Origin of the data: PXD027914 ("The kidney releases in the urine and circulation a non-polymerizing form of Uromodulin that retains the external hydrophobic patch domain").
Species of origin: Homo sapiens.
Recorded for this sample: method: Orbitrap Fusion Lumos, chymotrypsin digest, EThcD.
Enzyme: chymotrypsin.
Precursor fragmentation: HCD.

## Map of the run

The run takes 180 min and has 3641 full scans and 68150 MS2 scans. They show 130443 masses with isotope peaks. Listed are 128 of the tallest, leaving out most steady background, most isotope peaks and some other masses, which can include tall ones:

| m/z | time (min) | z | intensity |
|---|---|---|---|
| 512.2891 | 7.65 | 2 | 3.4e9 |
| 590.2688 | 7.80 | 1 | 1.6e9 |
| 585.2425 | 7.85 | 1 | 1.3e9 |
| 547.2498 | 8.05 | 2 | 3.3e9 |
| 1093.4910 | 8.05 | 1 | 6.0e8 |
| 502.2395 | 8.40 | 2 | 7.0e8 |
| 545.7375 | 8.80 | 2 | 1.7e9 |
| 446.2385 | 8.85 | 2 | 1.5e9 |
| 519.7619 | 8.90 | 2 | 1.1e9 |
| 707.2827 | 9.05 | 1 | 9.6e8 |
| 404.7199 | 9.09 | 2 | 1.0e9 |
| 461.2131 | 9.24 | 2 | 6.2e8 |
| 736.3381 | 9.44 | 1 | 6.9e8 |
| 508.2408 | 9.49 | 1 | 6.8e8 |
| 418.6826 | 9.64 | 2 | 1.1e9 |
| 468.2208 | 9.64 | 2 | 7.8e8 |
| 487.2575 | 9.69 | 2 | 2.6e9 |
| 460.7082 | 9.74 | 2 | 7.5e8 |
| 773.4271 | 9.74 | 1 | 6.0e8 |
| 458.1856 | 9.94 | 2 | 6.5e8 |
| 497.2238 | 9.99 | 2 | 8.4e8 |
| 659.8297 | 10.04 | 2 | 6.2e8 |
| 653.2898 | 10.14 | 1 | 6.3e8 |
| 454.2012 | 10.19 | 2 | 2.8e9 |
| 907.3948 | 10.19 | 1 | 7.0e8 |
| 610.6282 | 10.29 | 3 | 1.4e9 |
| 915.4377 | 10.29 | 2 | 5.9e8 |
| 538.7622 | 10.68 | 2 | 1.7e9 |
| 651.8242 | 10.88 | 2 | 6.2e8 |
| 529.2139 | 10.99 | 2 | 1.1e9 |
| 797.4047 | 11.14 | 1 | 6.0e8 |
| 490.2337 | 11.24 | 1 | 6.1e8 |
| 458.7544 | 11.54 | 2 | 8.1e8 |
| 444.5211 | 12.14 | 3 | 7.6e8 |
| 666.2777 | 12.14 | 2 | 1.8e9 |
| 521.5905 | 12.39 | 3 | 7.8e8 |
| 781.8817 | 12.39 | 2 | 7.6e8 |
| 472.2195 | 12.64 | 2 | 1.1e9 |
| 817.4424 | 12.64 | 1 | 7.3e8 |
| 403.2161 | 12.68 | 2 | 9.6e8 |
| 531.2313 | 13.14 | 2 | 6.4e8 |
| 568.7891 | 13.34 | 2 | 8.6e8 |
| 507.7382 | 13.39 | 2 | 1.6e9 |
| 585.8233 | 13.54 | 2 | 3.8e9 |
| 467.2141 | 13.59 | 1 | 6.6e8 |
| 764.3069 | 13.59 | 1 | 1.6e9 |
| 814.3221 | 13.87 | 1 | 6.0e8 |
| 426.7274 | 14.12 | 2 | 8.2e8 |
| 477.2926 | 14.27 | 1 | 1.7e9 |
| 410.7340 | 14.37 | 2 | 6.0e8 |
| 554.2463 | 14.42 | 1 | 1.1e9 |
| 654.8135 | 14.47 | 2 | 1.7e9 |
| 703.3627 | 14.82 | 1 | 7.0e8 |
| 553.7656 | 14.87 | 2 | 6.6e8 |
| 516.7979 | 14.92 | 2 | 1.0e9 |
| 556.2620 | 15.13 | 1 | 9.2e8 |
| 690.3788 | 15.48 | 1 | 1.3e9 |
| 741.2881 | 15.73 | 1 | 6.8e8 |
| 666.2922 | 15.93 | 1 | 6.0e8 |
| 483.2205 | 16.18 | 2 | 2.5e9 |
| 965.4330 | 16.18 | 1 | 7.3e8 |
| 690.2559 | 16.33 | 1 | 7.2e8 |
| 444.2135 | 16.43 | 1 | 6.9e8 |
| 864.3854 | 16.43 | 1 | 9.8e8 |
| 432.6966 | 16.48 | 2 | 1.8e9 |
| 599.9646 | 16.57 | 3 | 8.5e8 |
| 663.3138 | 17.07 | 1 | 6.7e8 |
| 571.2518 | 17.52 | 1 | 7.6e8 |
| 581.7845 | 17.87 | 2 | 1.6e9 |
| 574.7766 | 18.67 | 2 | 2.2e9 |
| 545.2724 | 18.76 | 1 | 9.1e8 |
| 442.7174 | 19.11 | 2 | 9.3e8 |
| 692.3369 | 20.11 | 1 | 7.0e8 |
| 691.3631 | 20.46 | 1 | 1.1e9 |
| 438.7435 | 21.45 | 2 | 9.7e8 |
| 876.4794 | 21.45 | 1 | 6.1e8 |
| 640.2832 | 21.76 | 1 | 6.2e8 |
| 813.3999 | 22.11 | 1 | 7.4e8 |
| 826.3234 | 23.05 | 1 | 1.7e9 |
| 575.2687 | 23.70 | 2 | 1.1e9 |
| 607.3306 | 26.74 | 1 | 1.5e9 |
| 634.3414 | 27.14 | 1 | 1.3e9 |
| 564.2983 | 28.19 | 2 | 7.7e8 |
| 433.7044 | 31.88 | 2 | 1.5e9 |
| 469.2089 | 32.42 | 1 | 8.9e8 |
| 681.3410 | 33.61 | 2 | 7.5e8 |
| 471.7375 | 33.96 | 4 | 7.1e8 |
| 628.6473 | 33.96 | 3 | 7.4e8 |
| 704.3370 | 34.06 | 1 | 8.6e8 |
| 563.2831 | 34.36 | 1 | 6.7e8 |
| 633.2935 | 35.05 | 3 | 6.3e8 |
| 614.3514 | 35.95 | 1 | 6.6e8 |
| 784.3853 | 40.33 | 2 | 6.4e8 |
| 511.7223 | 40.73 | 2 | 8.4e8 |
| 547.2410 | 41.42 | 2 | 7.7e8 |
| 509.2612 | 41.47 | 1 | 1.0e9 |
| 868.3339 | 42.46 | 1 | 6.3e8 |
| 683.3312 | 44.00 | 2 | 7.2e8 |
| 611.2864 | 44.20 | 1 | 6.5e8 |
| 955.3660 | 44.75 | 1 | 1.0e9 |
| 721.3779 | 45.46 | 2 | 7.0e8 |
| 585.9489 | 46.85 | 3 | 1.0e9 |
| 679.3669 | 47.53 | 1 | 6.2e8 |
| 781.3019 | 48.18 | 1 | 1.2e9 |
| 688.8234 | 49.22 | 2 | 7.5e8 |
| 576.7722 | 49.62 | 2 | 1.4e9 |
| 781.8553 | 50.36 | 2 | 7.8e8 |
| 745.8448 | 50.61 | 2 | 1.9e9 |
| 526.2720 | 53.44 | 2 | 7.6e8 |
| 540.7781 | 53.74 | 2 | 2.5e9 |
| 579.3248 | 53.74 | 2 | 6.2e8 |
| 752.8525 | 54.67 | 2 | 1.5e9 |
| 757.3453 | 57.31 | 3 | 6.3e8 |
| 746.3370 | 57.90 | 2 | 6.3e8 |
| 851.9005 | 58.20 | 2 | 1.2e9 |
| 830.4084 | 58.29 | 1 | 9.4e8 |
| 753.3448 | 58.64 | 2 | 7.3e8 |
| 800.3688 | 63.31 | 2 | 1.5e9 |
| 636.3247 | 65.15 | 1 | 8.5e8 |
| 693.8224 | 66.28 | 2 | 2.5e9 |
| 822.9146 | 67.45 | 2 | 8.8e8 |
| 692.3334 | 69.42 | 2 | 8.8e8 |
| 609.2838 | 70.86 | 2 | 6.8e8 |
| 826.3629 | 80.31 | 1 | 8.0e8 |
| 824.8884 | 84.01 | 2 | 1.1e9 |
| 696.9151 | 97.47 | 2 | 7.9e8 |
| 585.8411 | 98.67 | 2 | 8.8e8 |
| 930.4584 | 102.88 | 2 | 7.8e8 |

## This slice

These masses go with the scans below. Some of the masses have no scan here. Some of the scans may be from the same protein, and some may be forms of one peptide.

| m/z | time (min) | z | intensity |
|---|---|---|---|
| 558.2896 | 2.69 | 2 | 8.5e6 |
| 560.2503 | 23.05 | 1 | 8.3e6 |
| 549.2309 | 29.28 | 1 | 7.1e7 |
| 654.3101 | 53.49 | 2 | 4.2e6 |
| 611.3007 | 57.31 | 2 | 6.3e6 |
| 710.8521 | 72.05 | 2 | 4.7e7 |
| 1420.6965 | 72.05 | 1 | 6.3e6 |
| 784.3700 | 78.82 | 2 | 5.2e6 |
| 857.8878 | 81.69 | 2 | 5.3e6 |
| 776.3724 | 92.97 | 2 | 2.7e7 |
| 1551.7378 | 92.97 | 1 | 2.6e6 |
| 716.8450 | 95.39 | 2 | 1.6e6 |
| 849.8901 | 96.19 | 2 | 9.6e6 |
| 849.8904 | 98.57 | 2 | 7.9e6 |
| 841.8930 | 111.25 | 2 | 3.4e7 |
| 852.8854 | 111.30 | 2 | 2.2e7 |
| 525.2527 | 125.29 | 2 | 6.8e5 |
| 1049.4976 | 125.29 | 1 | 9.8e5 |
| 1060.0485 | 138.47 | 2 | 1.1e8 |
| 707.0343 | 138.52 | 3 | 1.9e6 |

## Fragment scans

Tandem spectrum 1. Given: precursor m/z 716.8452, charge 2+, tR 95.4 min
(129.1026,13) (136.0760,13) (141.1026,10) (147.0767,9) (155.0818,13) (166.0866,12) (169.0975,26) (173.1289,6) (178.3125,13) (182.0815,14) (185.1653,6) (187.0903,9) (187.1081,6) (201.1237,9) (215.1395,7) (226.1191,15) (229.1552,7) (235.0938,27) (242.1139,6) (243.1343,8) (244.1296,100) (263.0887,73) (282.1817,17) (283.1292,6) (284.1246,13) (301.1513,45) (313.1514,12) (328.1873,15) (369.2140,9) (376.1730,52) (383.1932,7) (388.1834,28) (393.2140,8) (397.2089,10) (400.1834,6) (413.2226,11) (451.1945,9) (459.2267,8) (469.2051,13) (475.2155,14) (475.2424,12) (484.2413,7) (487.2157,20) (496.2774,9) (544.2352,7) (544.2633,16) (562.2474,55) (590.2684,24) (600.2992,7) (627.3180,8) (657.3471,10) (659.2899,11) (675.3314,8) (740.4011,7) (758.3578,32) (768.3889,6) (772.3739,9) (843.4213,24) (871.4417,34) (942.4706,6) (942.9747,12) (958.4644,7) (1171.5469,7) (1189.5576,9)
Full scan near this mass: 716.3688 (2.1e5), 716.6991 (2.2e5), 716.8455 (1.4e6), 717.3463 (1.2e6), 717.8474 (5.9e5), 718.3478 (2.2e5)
Proposed sequence: MMIVDPAISSSGPAG
ID confidence: firm, 99%
Peaks accounted for: 141.1026 is PA-CO internal; 147.0767 is y2; 155.0818 is GP internal; 169.0975 is PA internal; 173.1289 is IS-CO internal; 201.1237 is IS internal; 226.1191 is y3-H2O; 235.0938 is a2; 242.1139 is SGP internal; 244.1296 is y3; 263.0887 is b2; 282.1817 is PAI internal; 284.1246 is DPA internal; 301.1513 is y4; 313.1514 is SGPA internal; 328.1873 is IVD internal; 369.2140 is PAIS internal; 376.1730 is b3; 383.1932 is VDPA internal; 388.1834 is y5; 397.2089 is DPAI internal; 459.2267 is MIVD internal; 475.2155 is y6; 475.2424 is b4; 544.2352 is y7-H2O; 562.2474 is y7; 590.2684 is b5; 675.3314 is y8; 758.3578 is b7; 843.4213 is y10; 871.4417 is b8; 1171.5469 is b12-H2O; 1189.5576 is b12

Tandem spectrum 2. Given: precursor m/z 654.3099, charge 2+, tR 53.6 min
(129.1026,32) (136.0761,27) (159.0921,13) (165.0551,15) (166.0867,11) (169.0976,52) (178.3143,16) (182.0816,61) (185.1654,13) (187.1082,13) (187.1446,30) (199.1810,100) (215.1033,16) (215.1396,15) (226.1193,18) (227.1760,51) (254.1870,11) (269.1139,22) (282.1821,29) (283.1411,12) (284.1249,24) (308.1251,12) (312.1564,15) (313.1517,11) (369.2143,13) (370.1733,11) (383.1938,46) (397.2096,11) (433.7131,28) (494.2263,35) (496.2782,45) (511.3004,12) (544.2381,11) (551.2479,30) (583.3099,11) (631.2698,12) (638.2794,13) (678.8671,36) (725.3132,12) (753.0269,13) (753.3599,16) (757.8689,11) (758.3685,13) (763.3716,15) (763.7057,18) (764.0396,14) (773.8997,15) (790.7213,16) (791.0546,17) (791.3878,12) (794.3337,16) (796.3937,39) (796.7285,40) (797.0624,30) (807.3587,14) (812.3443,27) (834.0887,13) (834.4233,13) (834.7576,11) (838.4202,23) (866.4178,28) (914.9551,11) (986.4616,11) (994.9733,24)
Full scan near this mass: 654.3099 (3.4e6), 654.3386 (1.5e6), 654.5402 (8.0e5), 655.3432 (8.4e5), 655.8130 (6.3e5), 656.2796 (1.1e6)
Proposed sequence: VDPAISSSGPAGSY
ID confidence: firm, 99%
Peaks accounted for: 136.0761 is Imm-Y; 182.0816 is y1; 187.1082 is a2; 215.1033 is b2; 226.1193 is GPA internal; 269.1139 is y2; 282.1821 is PAI internal; 283.1411 is GPAG internal; 284.1249 is DPA internal; 308.1251 is y3-H2O; 312.1564 is b3; 313.1517 is SGPA internal; 369.2143 is PAIS internal; 383.1938 is b4; 397.2096 is DPAI internal; 494.2263 is y5; 496.2782 is b5; 551.2479 is y6; 583.3099 is b6; 638.2794 is y7; 725.3132 is y8; 794.3337 is y9-H2O; 796.3937 is b9-H2O; 812.3443 is y9

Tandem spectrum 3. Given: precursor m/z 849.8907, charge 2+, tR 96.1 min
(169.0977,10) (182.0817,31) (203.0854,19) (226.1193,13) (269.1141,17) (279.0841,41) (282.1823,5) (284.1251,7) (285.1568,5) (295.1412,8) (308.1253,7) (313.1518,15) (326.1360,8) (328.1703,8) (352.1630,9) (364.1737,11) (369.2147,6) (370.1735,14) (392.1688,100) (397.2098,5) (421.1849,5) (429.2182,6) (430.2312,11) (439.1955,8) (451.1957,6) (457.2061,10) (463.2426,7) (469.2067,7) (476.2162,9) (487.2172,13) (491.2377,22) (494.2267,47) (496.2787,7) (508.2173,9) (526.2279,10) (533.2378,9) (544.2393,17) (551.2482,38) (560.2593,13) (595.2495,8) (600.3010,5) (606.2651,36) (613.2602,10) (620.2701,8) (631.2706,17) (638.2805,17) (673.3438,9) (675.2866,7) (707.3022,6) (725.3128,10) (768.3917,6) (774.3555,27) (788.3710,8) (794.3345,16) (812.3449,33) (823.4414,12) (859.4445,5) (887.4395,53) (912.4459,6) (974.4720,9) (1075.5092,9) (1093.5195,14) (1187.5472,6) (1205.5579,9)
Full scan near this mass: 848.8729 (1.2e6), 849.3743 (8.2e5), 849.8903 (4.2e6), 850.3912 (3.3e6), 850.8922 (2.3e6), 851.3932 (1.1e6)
Relative to scan 2, the neutral mass is about 391.16 Da heavier. Shared peaks include scan 2's y1, y2, y5, y6, y7, y8 and y9. Moved by the same mass: scan 2's b2 to 606.2651 (b5 here), b4 to 774.3555 (b7 here), b5 to 887.4395 (b8 here), b6 to 974.4720 (b9 here).
Proposed sequence: M[+15.9949]MIVDPAISSSGPAGSY
ID confidence: fair, 65%
Next best: MM[+15.9949]IVDPAISSSGPAGSY [speculative, 35%]
Positional isomers that this scan does not fully resolve.
Fragments explained for the first candidate: 169.0977 is PA internal; 182.0817 is y1; 226.1193 is GPA internal; 269.1141 is y2; 279.0841 is b2; 282.1823 is PAI internal; 284.1251 is DPA internal; 308.1253 is y3-H2O; 313.1518 is SGPA internal; 326.1360 is y3; 328.1703 is b3-CH4SO; 364.1737 is a3; 369.2147 is PAIS internal; 392.1688 is b3; 397.2098 is DPAI internal; 463.2426 is a4; 476.2162 is y5-H2O; 491.2377 is b4; 494.2267 is y5; 533.2378 is y6-H2O; 551.2482 is y6; 606.2651 is b5; 620.2701 is y7-H2O; 638.2805 is y7; 707.3022 is y8-H2O; 725.3128 is y8; 774.3555 is b7; 794.3345 is y9-H2O; 812.3449 is y9; 823.4414 is b8-CH4SO; 859.4445 is a8; 887.4395 is b8; 974.4720 is b9; 1075.5092 is y12-H2O; 1093.5195 is y12; 1187.5472 is b12-H2O; 1205.5579 is b12

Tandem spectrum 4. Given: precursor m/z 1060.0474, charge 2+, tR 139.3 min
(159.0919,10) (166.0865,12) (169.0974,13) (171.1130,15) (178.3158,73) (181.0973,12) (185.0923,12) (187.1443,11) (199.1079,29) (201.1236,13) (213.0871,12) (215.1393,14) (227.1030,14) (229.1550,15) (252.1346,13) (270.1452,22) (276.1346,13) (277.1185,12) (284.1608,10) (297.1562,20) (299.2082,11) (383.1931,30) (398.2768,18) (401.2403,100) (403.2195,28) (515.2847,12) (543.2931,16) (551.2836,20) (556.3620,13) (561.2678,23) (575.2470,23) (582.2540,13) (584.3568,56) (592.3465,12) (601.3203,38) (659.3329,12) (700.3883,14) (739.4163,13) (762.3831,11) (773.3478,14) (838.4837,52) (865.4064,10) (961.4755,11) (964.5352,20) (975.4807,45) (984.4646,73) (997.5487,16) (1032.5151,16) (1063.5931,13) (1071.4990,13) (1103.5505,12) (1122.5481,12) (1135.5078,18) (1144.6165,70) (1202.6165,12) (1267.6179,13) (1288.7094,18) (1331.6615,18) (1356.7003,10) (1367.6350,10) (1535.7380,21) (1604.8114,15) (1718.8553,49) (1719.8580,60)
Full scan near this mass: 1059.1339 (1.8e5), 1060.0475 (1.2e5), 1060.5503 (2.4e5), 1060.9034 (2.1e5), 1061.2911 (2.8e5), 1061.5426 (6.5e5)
Proposed sequence: IGKVWPGSTAFPDFTNPTAL
ID confidence: good, 90%
Peaks accounted for: 159.0919 is Imm-W; 171.1130 is b2; 252.1346 is PTA-H2O internal; 270.1452 is PTA internal; 299.2082 is b3; 398.2768 is b4; 401.2403 is y4; 515.2847 is y5; 556.3620 is a5; 561.2678 is PGSTAF internal; 575.2470 is PDFTN internal; 584.3568 is b5; 975.4807 is y9; 997.5487 is b10; 1122.5481 is y10; 1144.6165 is b11; 1356.7003 is b13; 1535.7380 is y15; 1604.8114 is b15; 1718.8553 is b16; 1719.8580 is b16 isotope

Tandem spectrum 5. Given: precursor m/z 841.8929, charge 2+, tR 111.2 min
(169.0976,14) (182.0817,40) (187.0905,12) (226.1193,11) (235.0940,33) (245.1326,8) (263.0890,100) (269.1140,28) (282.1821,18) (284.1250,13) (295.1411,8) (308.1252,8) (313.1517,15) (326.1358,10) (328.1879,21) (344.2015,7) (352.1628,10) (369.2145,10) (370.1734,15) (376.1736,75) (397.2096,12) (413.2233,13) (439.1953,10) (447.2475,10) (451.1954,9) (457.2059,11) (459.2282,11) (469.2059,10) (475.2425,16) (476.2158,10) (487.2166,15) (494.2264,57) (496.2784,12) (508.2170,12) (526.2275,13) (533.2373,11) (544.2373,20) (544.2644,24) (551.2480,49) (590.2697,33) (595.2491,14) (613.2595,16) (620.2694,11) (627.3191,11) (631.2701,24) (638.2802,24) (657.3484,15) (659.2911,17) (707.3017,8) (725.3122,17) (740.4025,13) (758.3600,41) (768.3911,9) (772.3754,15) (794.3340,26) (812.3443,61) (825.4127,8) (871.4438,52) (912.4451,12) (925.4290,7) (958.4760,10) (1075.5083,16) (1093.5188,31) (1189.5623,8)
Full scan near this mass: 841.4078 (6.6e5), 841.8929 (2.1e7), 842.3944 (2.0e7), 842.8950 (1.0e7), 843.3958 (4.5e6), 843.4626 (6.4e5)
Compared with scan 1, the neutral mass is about 250.10 Da heavier. Shared peaks include that scan's b2, b3, b4, b5, b7, b8 and b12. Moved by the same mass: scan 1's y3 to 494.2264 (y5 here), y4 to 551.2480 (y6 here), y5 to 638.2802 (y7 here), y6 to 725.3122 (y8 here), y7 to 812.3443 (y9 here).
Proposed sequence: MMIVDPAISSSGPAGSY
ID confidence: firm, 99%
Peaks accounted for: 169.0976 is PA internal; 182.0817 is y1; 226.1193 is GPA internal; 235.0940 is a2; 245.1326 is MI internal; 263.0890 is b2; 269.1140 is y2; 282.1821 is PAI internal; 284.1250 is DPA internal; 308.1252 is y3-H2O; 313.1517 is SGPA internal; 326.1358 is y3; 328.1879 is IVD internal; 344.2015 is MIV internal; 369.2145 is PAIS internal; 376.1736 is b3; 397.2096 is DPAI internal; 447.2475 is a4; 459.2282 is MIVD internal; 475.2425 is b4; 476.2158 is y5-H2O; 494.2264 is y5; 533.2373 is y6-H2O; 551.2480 is y6; 590.2697 is b5; 620.2694 is y7-H2O; 638.2802 is y7; 707.3017 is y8-H2O; 725.3122 is y8; 758.3600 is b7; 794.3340 is y9-H2O; 812.3443 is y9; 871.4438 is b8; 925.4290 is y10; 958.4760 is b9; 1075.5083 is y12-H2O; 1093.5188 is y12; 1189.5623 is b12

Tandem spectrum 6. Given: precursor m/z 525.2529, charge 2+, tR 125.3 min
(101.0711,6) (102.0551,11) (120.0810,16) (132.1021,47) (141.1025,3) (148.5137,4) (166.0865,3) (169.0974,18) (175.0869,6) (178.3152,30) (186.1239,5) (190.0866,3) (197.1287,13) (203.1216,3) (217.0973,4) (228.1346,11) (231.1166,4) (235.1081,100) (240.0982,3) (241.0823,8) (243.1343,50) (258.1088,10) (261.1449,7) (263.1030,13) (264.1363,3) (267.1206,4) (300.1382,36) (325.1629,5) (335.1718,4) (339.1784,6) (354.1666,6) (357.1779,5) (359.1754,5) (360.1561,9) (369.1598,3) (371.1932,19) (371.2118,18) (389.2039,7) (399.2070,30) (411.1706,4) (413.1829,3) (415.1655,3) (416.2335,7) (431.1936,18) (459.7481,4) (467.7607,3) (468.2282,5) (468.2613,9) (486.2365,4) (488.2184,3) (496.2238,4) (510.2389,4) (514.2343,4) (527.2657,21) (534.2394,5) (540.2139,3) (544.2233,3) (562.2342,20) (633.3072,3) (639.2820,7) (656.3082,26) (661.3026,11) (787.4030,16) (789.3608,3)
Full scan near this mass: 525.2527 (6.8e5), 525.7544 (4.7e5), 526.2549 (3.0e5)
Proposed sequence: DFPAMVQEL
ID confidence: firm, 99%
Peaks accounted for: 101.0711 is Imm-Q; 102.0551 is Imm-E; 120.0810 is Imm-F; 132.1021 is y1; 141.1025 is PA-CO internal; 169.0974 is PA internal; 203.1216 is MV-CO internal; 228.1346 is VQ internal; 231.1166 is MV internal; 235.1081 is a2; 240.0982 is QE-H2O internal; 243.1343 is y2-H2O; 258.1088 is QE internal; 261.1449 is y2; 263.1030 is b2; 300.1382 is PAM internal; 357.1779 is VQE internal; 359.1754 is MVQ internal; 360.1561 is b3; 371.1932 is y3-H2O; 389.2039 is y3; 399.2070 is PAMV internal; 413.1829 is b4-H2O; 431.1936 is b4; 488.2184 is MVQE internal; 527.2657 is PAMVQ internal; 534.2394 is a5; 544.2233 is b5-H2O; 562.2342 is b5; 633.3072 is a6; 656.3082 is PAMVQE internal; 661.3026 is b6; 787.4030 is y7; 789.3608 is b7

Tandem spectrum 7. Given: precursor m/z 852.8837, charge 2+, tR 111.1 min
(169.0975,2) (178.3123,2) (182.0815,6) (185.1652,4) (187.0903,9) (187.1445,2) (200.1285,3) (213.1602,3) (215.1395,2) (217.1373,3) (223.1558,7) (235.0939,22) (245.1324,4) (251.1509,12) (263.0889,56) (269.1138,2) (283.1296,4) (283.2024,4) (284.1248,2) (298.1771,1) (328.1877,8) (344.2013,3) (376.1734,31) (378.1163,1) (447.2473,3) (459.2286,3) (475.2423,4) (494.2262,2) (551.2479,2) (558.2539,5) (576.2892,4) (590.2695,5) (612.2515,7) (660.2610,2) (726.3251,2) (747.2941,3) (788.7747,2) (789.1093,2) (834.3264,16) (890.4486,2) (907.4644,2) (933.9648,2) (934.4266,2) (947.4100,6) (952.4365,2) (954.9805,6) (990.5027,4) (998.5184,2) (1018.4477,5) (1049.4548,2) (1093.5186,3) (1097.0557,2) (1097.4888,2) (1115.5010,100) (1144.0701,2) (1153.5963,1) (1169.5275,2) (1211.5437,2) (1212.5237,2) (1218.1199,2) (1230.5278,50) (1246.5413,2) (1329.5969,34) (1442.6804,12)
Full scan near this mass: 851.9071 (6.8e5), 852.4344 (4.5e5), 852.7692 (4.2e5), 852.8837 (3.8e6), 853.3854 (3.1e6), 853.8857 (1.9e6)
Proposed sequence: unknown

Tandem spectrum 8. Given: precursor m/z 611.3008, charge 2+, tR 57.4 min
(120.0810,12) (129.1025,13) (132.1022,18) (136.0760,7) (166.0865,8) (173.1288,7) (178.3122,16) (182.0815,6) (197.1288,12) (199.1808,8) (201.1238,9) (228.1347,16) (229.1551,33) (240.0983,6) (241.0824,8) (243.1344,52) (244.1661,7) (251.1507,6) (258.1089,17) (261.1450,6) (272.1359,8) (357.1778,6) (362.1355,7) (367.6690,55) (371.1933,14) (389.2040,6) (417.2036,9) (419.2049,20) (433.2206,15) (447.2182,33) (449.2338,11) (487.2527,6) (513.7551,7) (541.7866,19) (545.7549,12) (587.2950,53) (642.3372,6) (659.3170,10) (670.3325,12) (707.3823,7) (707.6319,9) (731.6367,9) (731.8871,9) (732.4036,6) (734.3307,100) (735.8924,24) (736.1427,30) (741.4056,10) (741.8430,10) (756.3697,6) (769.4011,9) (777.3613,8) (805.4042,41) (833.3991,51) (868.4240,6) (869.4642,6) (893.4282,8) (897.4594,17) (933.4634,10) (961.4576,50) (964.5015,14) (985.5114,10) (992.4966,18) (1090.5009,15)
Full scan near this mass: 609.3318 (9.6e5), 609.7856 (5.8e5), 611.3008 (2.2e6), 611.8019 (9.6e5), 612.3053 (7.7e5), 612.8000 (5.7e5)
Relative to scan 6, the neutral mass is about 172.10 Da heavier. Recurring here: that scan's y1, y2 and y3. Shifted by that mass: that scan's b5 to 734.3307 (b6 here), b6 to 833.3991 (b7 here), b7 to 961.4576 (b8 here).
Proposed sequence: RDFPAM[+15.9949]VQEL
ID confidence: firm, 99%
Peaks accounted for: 120.0810 is Imm-F; 132.1022 is y1; 228.1347 is VQ internal; 240.0983 is QE-H2O internal; 243.1344 is y2-H2O; 258.1089 is QE internal; 261.1450 is y2; 272.1359 is b2; 357.1778 is VQE internal; 367.6690 is b6^2; 371.1933 is y3-H2O; 389.2040 is y3; 417.2036 is b7^2; 419.2049 is b3; 545.7549 is b9^2; 587.2950 is b5; 670.3325 is b6-CH4SO; 734.3307 is b6; 769.4011 is b7-CH4SO; 805.4042 is a7; 833.3991 is b7; 897.4594 is b8-CH4SO; 933.4634 is a8; 961.4576 is b8; 1090.5009 is b9

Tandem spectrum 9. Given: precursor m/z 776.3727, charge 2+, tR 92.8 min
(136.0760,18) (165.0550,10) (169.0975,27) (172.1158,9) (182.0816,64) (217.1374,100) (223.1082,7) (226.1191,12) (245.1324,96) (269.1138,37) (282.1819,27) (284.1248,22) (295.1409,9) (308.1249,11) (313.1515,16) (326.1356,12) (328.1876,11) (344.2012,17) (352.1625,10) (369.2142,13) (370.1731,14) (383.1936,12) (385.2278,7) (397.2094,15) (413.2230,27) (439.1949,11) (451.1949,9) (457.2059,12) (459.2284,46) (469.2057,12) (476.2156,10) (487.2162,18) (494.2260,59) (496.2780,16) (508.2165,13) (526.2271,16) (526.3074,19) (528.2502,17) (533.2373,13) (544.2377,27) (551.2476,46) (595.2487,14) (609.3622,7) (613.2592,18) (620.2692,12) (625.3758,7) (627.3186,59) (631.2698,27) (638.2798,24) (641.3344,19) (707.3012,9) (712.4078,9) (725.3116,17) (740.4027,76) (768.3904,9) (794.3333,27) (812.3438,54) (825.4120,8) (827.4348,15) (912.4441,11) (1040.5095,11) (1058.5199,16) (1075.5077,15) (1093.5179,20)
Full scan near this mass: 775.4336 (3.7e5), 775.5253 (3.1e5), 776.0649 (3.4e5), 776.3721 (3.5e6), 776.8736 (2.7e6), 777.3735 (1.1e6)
Relative to scan 5, this peptide measures about 131.04 Da lighter. The peaks in common include that scan's y2, y3, y5, y6, y7, y8, y9 and y12. Shifted by that mass: that scan's b3 to 245.1324 (b2 here), b4 to 344.2012 (b3 here), b5 to 459.2284 (b4 here), b7 to 627.3186 (b6 here), b8 to 740.4027 (b7 here).
Proposed sequence: MIVDPAISSSGPAGSY
ID confidence: firm, 99%
Peaks accounted for: 136.0760 is Imm-Y; 169.0975 is PA internal; 182.0816 is y1; 217.1374 is a2; 226.1191 is GPA internal; 245.1324 is b2; 269.1138 is y2; 282.1819 is PAI internal; 284.1248 is DPA internal; 308.1249 is y3-H2O; 313.1515 is SGPA internal; 326.1356 is y3; 328.1876 is IVD internal; 344.2012 is b3; 369.2142 is PAIS internal; 383.1936 is VDPA internal; 397.2094 is DPAI internal; 459.2284 is b4; 476.2156 is y5-H2O; 494.2260 is y5; 533.2373 is y6-H2O; 551.2476 is y6; 620.2692 is y7-H2O; 627.3186 is b6; 638.2798 is y7; 707.3012 is y8-H2O; 712.4078 is a7; 725.3116 is y8; 740.4027 is b7; 794.3333 is y9-H2O; 812.3438 is y9; 827.4348 is b8; 1040.5095 is b11-H2O; 1058.5199 is b11; 1075.5077 is y12-H2O; 1093.5179 is y12

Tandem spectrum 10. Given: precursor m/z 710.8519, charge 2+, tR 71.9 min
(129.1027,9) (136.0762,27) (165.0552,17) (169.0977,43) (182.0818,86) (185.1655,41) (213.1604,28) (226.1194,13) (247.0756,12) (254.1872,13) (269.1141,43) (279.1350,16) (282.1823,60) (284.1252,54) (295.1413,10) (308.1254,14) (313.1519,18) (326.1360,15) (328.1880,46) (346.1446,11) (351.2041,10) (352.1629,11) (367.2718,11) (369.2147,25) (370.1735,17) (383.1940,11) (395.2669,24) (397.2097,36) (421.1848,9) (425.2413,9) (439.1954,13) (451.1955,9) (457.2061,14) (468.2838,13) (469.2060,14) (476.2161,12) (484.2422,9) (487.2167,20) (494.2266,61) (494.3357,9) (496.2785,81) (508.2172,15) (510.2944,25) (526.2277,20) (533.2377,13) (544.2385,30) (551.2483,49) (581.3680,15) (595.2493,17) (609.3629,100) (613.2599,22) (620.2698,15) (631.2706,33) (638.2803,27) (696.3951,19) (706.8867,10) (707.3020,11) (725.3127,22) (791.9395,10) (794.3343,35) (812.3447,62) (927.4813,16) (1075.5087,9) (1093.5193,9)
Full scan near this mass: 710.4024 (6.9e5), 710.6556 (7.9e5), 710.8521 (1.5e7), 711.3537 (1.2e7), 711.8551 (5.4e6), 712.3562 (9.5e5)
Against scan 2, the neutral mass is about 113.08 Da heavier. The peaks in common include scan 2's y1, y2, y5, y6, y7, y8 and y9. Shifted by that mass: scan 2's b2 to 328.1880 (b3 here), b3 to 425.2413 (b4 here), b4 to 496.2785 (b5 here), b5 to 609.3629 (b6 here), b6 to 696.3951 (b7 here).
Proposed sequence: IVDPAISSSGPAGSY
ID confidence: firm, 99%
Peaks accounted for: 136.0762 is Imm-Y; 169.0977 is PA internal; 182.0818 is y1; 185.1655 is a2; 213.1604 is b2; 226.1194 is GPA internal; 269.1141 is y2; 282.1823 is PAI internal; 284.1252 is DPA internal; 308.1254 is y3-H2O; 313.1519 is SGPA internal; 326.1360 is y3; 328.1880 is b3; 369.2147 is PAIS internal; 383.1940 is VDPA internal; 397.2097 is DPAI internal; 425.2413 is b4; 468.2838 is a5; 476.2161 is y5-H2O; 494.2266 is y5; 496.2785 is b5; 533.2377 is y6-H2O; 551.2483 is y6; 581.3680 is a6; 609.3629 is b6; 620.2698 is y7-H2O; 638.2803 is y7; 696.3951 is b7; 707.3020 is y8-H2O; 725.3127 is y8; 794.3343 is y9-H2O; 812.3447 is y9; 927.4813 is b10; 1075.5087 is y12-H2O; 1093.5193 is y12

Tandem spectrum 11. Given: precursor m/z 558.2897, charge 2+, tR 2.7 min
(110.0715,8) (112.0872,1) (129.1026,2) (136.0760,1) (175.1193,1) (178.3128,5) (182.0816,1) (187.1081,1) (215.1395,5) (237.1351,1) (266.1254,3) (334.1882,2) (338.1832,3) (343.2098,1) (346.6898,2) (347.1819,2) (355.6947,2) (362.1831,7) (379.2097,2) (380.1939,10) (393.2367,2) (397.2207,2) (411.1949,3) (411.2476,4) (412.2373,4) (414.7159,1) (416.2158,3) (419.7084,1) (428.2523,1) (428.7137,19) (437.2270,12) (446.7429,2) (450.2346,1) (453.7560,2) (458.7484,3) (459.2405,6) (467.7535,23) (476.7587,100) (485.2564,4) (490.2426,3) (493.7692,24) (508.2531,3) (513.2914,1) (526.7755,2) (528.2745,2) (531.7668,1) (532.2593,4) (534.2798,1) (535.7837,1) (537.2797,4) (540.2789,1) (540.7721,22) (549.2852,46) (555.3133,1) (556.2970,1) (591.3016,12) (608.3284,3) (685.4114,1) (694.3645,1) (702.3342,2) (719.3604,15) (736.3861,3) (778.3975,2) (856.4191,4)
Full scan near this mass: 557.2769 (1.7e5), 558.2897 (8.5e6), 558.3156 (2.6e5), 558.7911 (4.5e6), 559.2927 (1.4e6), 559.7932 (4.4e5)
Proposed sequence: ELHQGGRRY
ID confidence: firm, 99%
Peaks accounted for: 110.0715 is Imm-H; 112.0872 is Imm-R-NH3; 136.0760 is Imm-Y; 182.0816 is y1; 215.1395 is a2; 266.1254 is HQ internal; 338.1832 is y2; 362.1831 is b3-H2O; 379.2097 is LHQ internal; 380.1939 is b3; 428.7137 is y7-NH3^2; 437.2270 is y7^2; 458.7484 is b8-H2O^2; 459.2405 is b8-NH3^2; 467.7535 is b8^2; 485.2564 is y8-NH3^2; 490.2426 is b4-H2O; 493.7692 is y8^2; 508.2531 is b4; 534.2798 is y4-NH3; 549.2852 is precursor-H2O^2; 591.3016 is y5-NH3; 608.3284 is y5; 719.3604 is y6-NH3; 736.3861 is y6; 778.3975 is b7; 856.4191 is y7-NH3

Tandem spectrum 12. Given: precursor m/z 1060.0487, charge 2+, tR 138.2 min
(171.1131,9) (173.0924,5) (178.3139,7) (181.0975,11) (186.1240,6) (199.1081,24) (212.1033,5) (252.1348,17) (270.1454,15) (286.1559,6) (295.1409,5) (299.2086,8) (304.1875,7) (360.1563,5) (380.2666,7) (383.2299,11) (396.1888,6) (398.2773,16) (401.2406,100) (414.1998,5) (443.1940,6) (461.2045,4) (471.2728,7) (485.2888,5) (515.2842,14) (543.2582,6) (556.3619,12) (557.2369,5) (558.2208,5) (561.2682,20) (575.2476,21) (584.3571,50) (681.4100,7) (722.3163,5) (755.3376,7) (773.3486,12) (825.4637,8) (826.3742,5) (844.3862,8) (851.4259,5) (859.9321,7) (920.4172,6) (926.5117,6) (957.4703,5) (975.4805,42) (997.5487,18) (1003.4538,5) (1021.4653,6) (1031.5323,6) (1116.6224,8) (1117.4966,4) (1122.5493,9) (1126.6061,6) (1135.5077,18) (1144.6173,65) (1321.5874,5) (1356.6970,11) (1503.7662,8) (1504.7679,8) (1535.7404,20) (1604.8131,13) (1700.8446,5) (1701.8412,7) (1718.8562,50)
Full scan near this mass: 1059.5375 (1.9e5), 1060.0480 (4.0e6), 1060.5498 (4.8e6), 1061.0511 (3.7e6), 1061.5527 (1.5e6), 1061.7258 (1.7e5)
Same precursor as scan 4. Shared peaks include scan 4's b13, b15, b16, y4, y5, y9, y10 and y15.
Proposed sequence: IGKVWPGSTAFPDFTNPTAL
ID confidence: firm, 99%
Peaks accounted for: 171.1131 is b2; 173.0924 is TA internal; 181.0975 is PT-H2O internal; 186.1240 is GK internal; 199.1081 is PT internal; 212.1033 is NP internal; 252.1348 is PTA-H2O internal; 270.1454 is PTA internal; 286.1559 is VW internal; 299.2086 is b3; 304.1875 is y3; 360.1563 is FPD internal; 380.2666 is b4-H2O; 383.2299 is y4-H2O; 398.2773 is b4; 401.2406 is y4; 414.1998 is TNPT internal; 461.2045 is PDFT internal; 471.2728 is GKVW internal; 515.2842 is y5; 556.3619 is a5; 561.2682 is PGSTAF internal; 575.2476 is PDFTN internal; 584.3571 is b5; 681.4100 is b6; 825.4637 is b8; 851.4259 is b16-NH3^2; 859.9321 is b16^2; 926.5117 is b9; 957.4703 is y9-H2O; 975.4805 is y9; 997.5487 is b10; 1116.6224 is a11; 1122.5493 is y10; 1126.6061 is b11-H2O; 1144.6173 is b11; 1356.6970 is b13; 1503.7662 is b14; 1504.7679 is b14 isotope; 1535.7404 is y15; 1604.8131 is b15; 1700.8446 is b16-H2O; 1701.8412 is b16-NH3; 1718.8562 is b16

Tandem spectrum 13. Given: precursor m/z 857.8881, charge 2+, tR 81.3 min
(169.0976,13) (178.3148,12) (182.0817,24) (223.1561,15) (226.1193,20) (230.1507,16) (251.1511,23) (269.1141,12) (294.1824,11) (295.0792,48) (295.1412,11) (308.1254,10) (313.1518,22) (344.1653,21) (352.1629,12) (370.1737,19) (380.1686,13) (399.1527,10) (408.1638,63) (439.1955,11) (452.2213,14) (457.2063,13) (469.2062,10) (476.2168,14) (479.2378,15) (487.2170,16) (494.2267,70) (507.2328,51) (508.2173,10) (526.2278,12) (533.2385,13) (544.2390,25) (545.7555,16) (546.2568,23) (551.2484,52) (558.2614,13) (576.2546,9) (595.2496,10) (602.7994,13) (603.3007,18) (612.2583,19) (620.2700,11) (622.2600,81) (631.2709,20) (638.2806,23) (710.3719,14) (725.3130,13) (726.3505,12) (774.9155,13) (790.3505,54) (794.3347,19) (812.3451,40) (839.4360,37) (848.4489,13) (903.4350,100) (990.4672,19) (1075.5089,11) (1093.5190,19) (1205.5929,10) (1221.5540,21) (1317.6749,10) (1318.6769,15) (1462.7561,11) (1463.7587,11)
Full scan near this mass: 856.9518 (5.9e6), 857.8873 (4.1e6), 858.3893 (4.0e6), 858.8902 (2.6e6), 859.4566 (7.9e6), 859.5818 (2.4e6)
Against scan 5, the neutral mass is about 31.99 Da heavier. Shared peaks include that scan's y1, y2, y5, y6, y7, y8, y9 and y12. Shifted by that mass: that scan's b2 to 295.0792, b3 to 408.1638, b4 to 507.2328, b5 to 622.2600, b7 to 790.3505.
Proposed sequence: M[+15.9949]M[+15.9949]IVDPAISSSGPAGSY
ID confidence: firm, 99%
Peaks accounted for: 169.0976 is PA internal; 182.0817 is y1; 226.1193 is GPA internal; 269.1141 is y2; 295.0792 is b2; 308.1254 is y3-H2O; 313.1518 is SGPA internal; 344.1653 is b3-CH4SO; 380.1686 is a3; 408.1638 is b3; 476.2168 is y5-H2O; 479.2378 is a4; 494.2267 is y5; 507.2328 is b4; 533.2385 is y6-H2O; 551.2484 is y6; 558.2614 is b5-CH4SO; 620.2700 is y7-H2O; 622.2600 is b5; 638.2806 is y7; 725.3130 is y8; 726.3505 is b7-CH4SO; 790.3505 is b7; 794.3347 is y9-H2O; 812.3451 is y9; 839.4360 is b8-CH4SO; 903.4350 is b8; 990.4672 is b9; 1075.5089 is y12-H2O; 1093.5190 is y12; 1221.5540 is b12

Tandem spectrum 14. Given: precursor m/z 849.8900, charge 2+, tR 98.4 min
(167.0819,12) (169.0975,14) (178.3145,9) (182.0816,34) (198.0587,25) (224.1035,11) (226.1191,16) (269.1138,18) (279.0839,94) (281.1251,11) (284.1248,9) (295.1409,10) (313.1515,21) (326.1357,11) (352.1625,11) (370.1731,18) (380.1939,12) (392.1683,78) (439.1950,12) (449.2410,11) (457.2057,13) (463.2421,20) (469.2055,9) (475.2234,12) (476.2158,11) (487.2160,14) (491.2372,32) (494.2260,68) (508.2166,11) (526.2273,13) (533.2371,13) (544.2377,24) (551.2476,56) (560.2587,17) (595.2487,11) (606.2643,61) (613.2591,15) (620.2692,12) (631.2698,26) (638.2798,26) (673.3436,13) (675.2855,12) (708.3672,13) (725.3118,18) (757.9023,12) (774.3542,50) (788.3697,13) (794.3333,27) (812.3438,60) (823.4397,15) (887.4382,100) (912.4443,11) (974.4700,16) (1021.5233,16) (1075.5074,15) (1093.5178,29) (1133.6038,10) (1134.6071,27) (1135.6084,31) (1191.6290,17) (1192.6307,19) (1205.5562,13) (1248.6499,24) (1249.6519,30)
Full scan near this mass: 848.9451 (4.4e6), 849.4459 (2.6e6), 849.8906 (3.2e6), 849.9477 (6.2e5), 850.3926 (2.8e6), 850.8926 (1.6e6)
Relative to scan 13, the neutral mass is about 16.00 Da lighter. Recurring here: that scan's y1, y2, y5, y6, y7, y8, y9 and y12. Shifted by that mass: scan 13's b2 to 279.0839, b3 to 392.1683, b4 to 491.2372, b5 to 606.2643, b7 to 774.3542.
Proposed sequence: M[+15.9949]MIVDPAISSSGPAGSY
ID confidence: fair, 70%
Next best: MM[+15.9949]IVDPAISSSGPAGSY [speculative, 30%]
Positional isomers that this scan does not fully resolve.
Fragments explained for the first candidate: 169.0975 is PA internal; 182.0816 is y1; 226.1191 is GPA internal; 269.1138 is y2; 279.0839 is b2; 284.1248 is DPA internal; 313.1515 is SGPA internal; 326.1357 is y3; 392.1683 is b3; 463.2421 is a4; 476.2158 is y5-H2O; 491.2372 is b4; 494.2260 is y5; 533.2371 is y6-H2O; 551.2476 is y6; 606.2643 is b5; 620.2692 is y7-H2O; 638.2798 is y7; 725.3118 is y8; 774.3542 is b7; 794.3333 is y9-H2O; 812.3438 is y9; 823.4397 is b8-CH4SO; 887.4382 is b8; 974.4700 is b9; 1075.5074 is y12-H2O; 1093.5178 is y12; 1205.5562 is b12

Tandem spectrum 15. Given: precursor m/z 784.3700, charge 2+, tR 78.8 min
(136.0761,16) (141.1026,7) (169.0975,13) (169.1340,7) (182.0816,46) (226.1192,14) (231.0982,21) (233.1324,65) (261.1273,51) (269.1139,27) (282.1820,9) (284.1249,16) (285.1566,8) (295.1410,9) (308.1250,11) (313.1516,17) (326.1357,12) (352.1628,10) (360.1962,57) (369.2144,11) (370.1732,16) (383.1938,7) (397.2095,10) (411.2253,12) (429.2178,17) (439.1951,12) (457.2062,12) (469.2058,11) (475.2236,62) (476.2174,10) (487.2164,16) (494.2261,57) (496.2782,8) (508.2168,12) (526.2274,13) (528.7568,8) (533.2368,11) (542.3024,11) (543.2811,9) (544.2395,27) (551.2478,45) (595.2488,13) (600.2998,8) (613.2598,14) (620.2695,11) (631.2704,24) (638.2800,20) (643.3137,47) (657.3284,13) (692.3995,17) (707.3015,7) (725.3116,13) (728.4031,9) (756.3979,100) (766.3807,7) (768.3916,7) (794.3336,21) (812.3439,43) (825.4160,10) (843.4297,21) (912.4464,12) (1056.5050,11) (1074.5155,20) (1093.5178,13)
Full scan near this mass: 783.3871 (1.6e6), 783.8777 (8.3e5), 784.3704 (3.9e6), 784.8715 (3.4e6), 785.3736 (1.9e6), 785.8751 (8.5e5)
Compared with scan 9, the neutral mass is about 15.99 Da heavier. Recurring here: scan 9's y2, y3, y5, y6, y7, y8, y9 and y12. Shifted by that mass: scan 9's b2 to 261.1273, b3 to 360.1962, b4 to 475.2236, b6 to 643.3137, b7 to 756.3979.
Proposed sequence: M[+15.9949]IVDPAISSSGPAGSY
ID confidence: firm, 99%
Peaks accounted for: 136.0761 is Imm-Y; 141.1026 is PA-CO internal; 169.0975 is PA internal; 182.0816 is y1; 226.1192 is GPA internal; 233.1324 is a2; 261.1273 is b2; 269.1139 is y2; 282.1820 is PAI internal; 284.1249 is DPA internal; 308.1250 is y3-H2O; 313.1516 is SGPA internal; 326.1357 is y3; 360.1962 is b3; 369.2144 is PAIS internal; 383.1938 is VDPA internal; 397.2095 is DPAI internal; 411.2253 is b4-CH4SO; 475.2236 is b4; 476.2174 is y5-H2O; 494.2261 is y5; 533.2368 is y6-H2O; 543.2811 is PAISSS internal; 551.2478 is y6; 620.2695 is y7-H2O; 638.2800 is y7; 643.3137 is b6; 692.3995 is b7-CH4SO; 707.3015 is y8-H2O; 725.3116 is y8; 728.4031 is a7; 756.3979 is b7; 794.3336 is y9-H2O; 812.3439 is y9; 825.4160 is b8-H2O; 843.4297 is b8; 912.4464 is b9-H2O; 1056.5050 is b11-H2O; 1074.5155 is b11; 1093.5178 is y12

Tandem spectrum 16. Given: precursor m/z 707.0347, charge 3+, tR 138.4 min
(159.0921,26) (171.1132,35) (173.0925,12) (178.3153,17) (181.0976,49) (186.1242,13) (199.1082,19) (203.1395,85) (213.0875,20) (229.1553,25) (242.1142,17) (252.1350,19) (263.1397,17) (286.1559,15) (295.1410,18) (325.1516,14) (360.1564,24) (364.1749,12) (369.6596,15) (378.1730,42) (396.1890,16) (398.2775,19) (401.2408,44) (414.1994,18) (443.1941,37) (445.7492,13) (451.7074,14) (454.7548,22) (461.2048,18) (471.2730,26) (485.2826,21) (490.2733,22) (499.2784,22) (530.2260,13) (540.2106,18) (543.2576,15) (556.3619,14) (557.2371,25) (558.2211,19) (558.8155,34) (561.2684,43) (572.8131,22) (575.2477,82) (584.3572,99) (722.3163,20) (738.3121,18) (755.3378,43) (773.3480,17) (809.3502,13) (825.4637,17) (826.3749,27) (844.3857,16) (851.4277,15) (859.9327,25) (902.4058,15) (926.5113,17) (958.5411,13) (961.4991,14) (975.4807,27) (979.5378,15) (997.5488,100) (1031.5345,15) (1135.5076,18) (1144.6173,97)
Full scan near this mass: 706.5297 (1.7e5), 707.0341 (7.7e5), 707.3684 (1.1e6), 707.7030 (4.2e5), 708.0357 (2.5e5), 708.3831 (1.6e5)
Same neutral mass as scan 12, in a different charge state and at about the same time. Shared peaks include that scan's b5, b8, b9, b10, b11, b16^2, y4 and y9.
Proposed sequence: IGKVWPGSTAFPDFTNPTAL
ID confidence: good, 90%
Peaks accounted for: 159.0921 is Imm-W; 171.1132 is b2; 173.0925 is TA internal; 181.0976 is PT-H2O internal; 186.1242 is GK internal; 199.1082 is PT internal; 203.1395 is y2; 213.0875 is PD internal; 242.1142 is PGS internal; 286.1559 is VW internal; 360.1564 is FPD internal; 398.2775 is b4; 401.2408 is y4; 414.1994 is TNPT internal; 454.7548 is b9-H2O^2; 461.2048 is PDFT internal; 471.2730 is GKVW internal; 490.2733 is b10-H2O^2; 499.2784 is b10^2; 556.3619 is a5; 561.2684 is PGSTAF internal; 572.8131 is b11^2; 575.2477 is PDFTN internal; 584.3572 is b5; 825.4637 is b8; 851.4277 is b16-NH3^2; 859.9327 is b16^2; 926.5113 is b9; 975.4807 is y9; 979.5378 is b10-H2O; 997.5488 is b10; 1144.6173 is b11

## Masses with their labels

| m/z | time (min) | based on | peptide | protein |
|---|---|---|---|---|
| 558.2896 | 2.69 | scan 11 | ELHQGGRRY | GAA |
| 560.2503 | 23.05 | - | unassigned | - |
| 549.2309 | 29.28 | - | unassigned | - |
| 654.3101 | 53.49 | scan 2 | VDPAISSSGPAGSY | GAA |
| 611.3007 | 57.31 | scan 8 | RDFPAM[+15.9949]VQEL | GAA |
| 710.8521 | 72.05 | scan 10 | IVDPAISSSGPAGSY | GAA |
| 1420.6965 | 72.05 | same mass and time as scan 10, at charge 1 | IVDPAISSSGPAGSY | GAA |
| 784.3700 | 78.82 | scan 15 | M[+15.9949]IVDPAISSSGPAGSY | GAA |
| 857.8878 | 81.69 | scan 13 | M[+15.9949]M[+15.9949]IVDPAISSSGPAGSY | GAA |
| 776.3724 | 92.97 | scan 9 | MIVDPAISSSGPAGSY | GAA |
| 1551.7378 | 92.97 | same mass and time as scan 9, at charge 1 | MIVDPAISSSGPAGSY | GAA |
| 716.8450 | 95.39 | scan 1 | MMIVDPAISSSGPAG | GAA |
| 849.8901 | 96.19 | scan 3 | M[+15.9949]MIVDPAISSSGPAGSY (site uncertain) | GAA |
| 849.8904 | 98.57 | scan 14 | M[+15.9949]MIVDPAISSSGPAGSY (site uncertain) | GAA |
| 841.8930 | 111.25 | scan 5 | MMIVDPAISSSGPAGSY | GAA |
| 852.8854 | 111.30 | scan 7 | unassigned | - |
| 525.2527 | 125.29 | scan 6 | DFPAMVQEL | GAA |
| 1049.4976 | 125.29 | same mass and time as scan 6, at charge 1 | DFPAMVQEL | GAA |
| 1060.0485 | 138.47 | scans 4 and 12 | IGKVWPGSTAFPDFTNPTAL | GAA |
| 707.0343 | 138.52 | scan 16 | IGKVWPGSTAFPDFTNPTAL | GAA |

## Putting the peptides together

- Scans 1, 2, 3, 4, 5, 6, 8, 9, 10, 11, 12, 13, 14, 15 and 16: 9 peptides of Lysosomal alpha-glucosidase (GAA, P10253). These scans cover residues 422-455 and 477-496 of its 952 residues.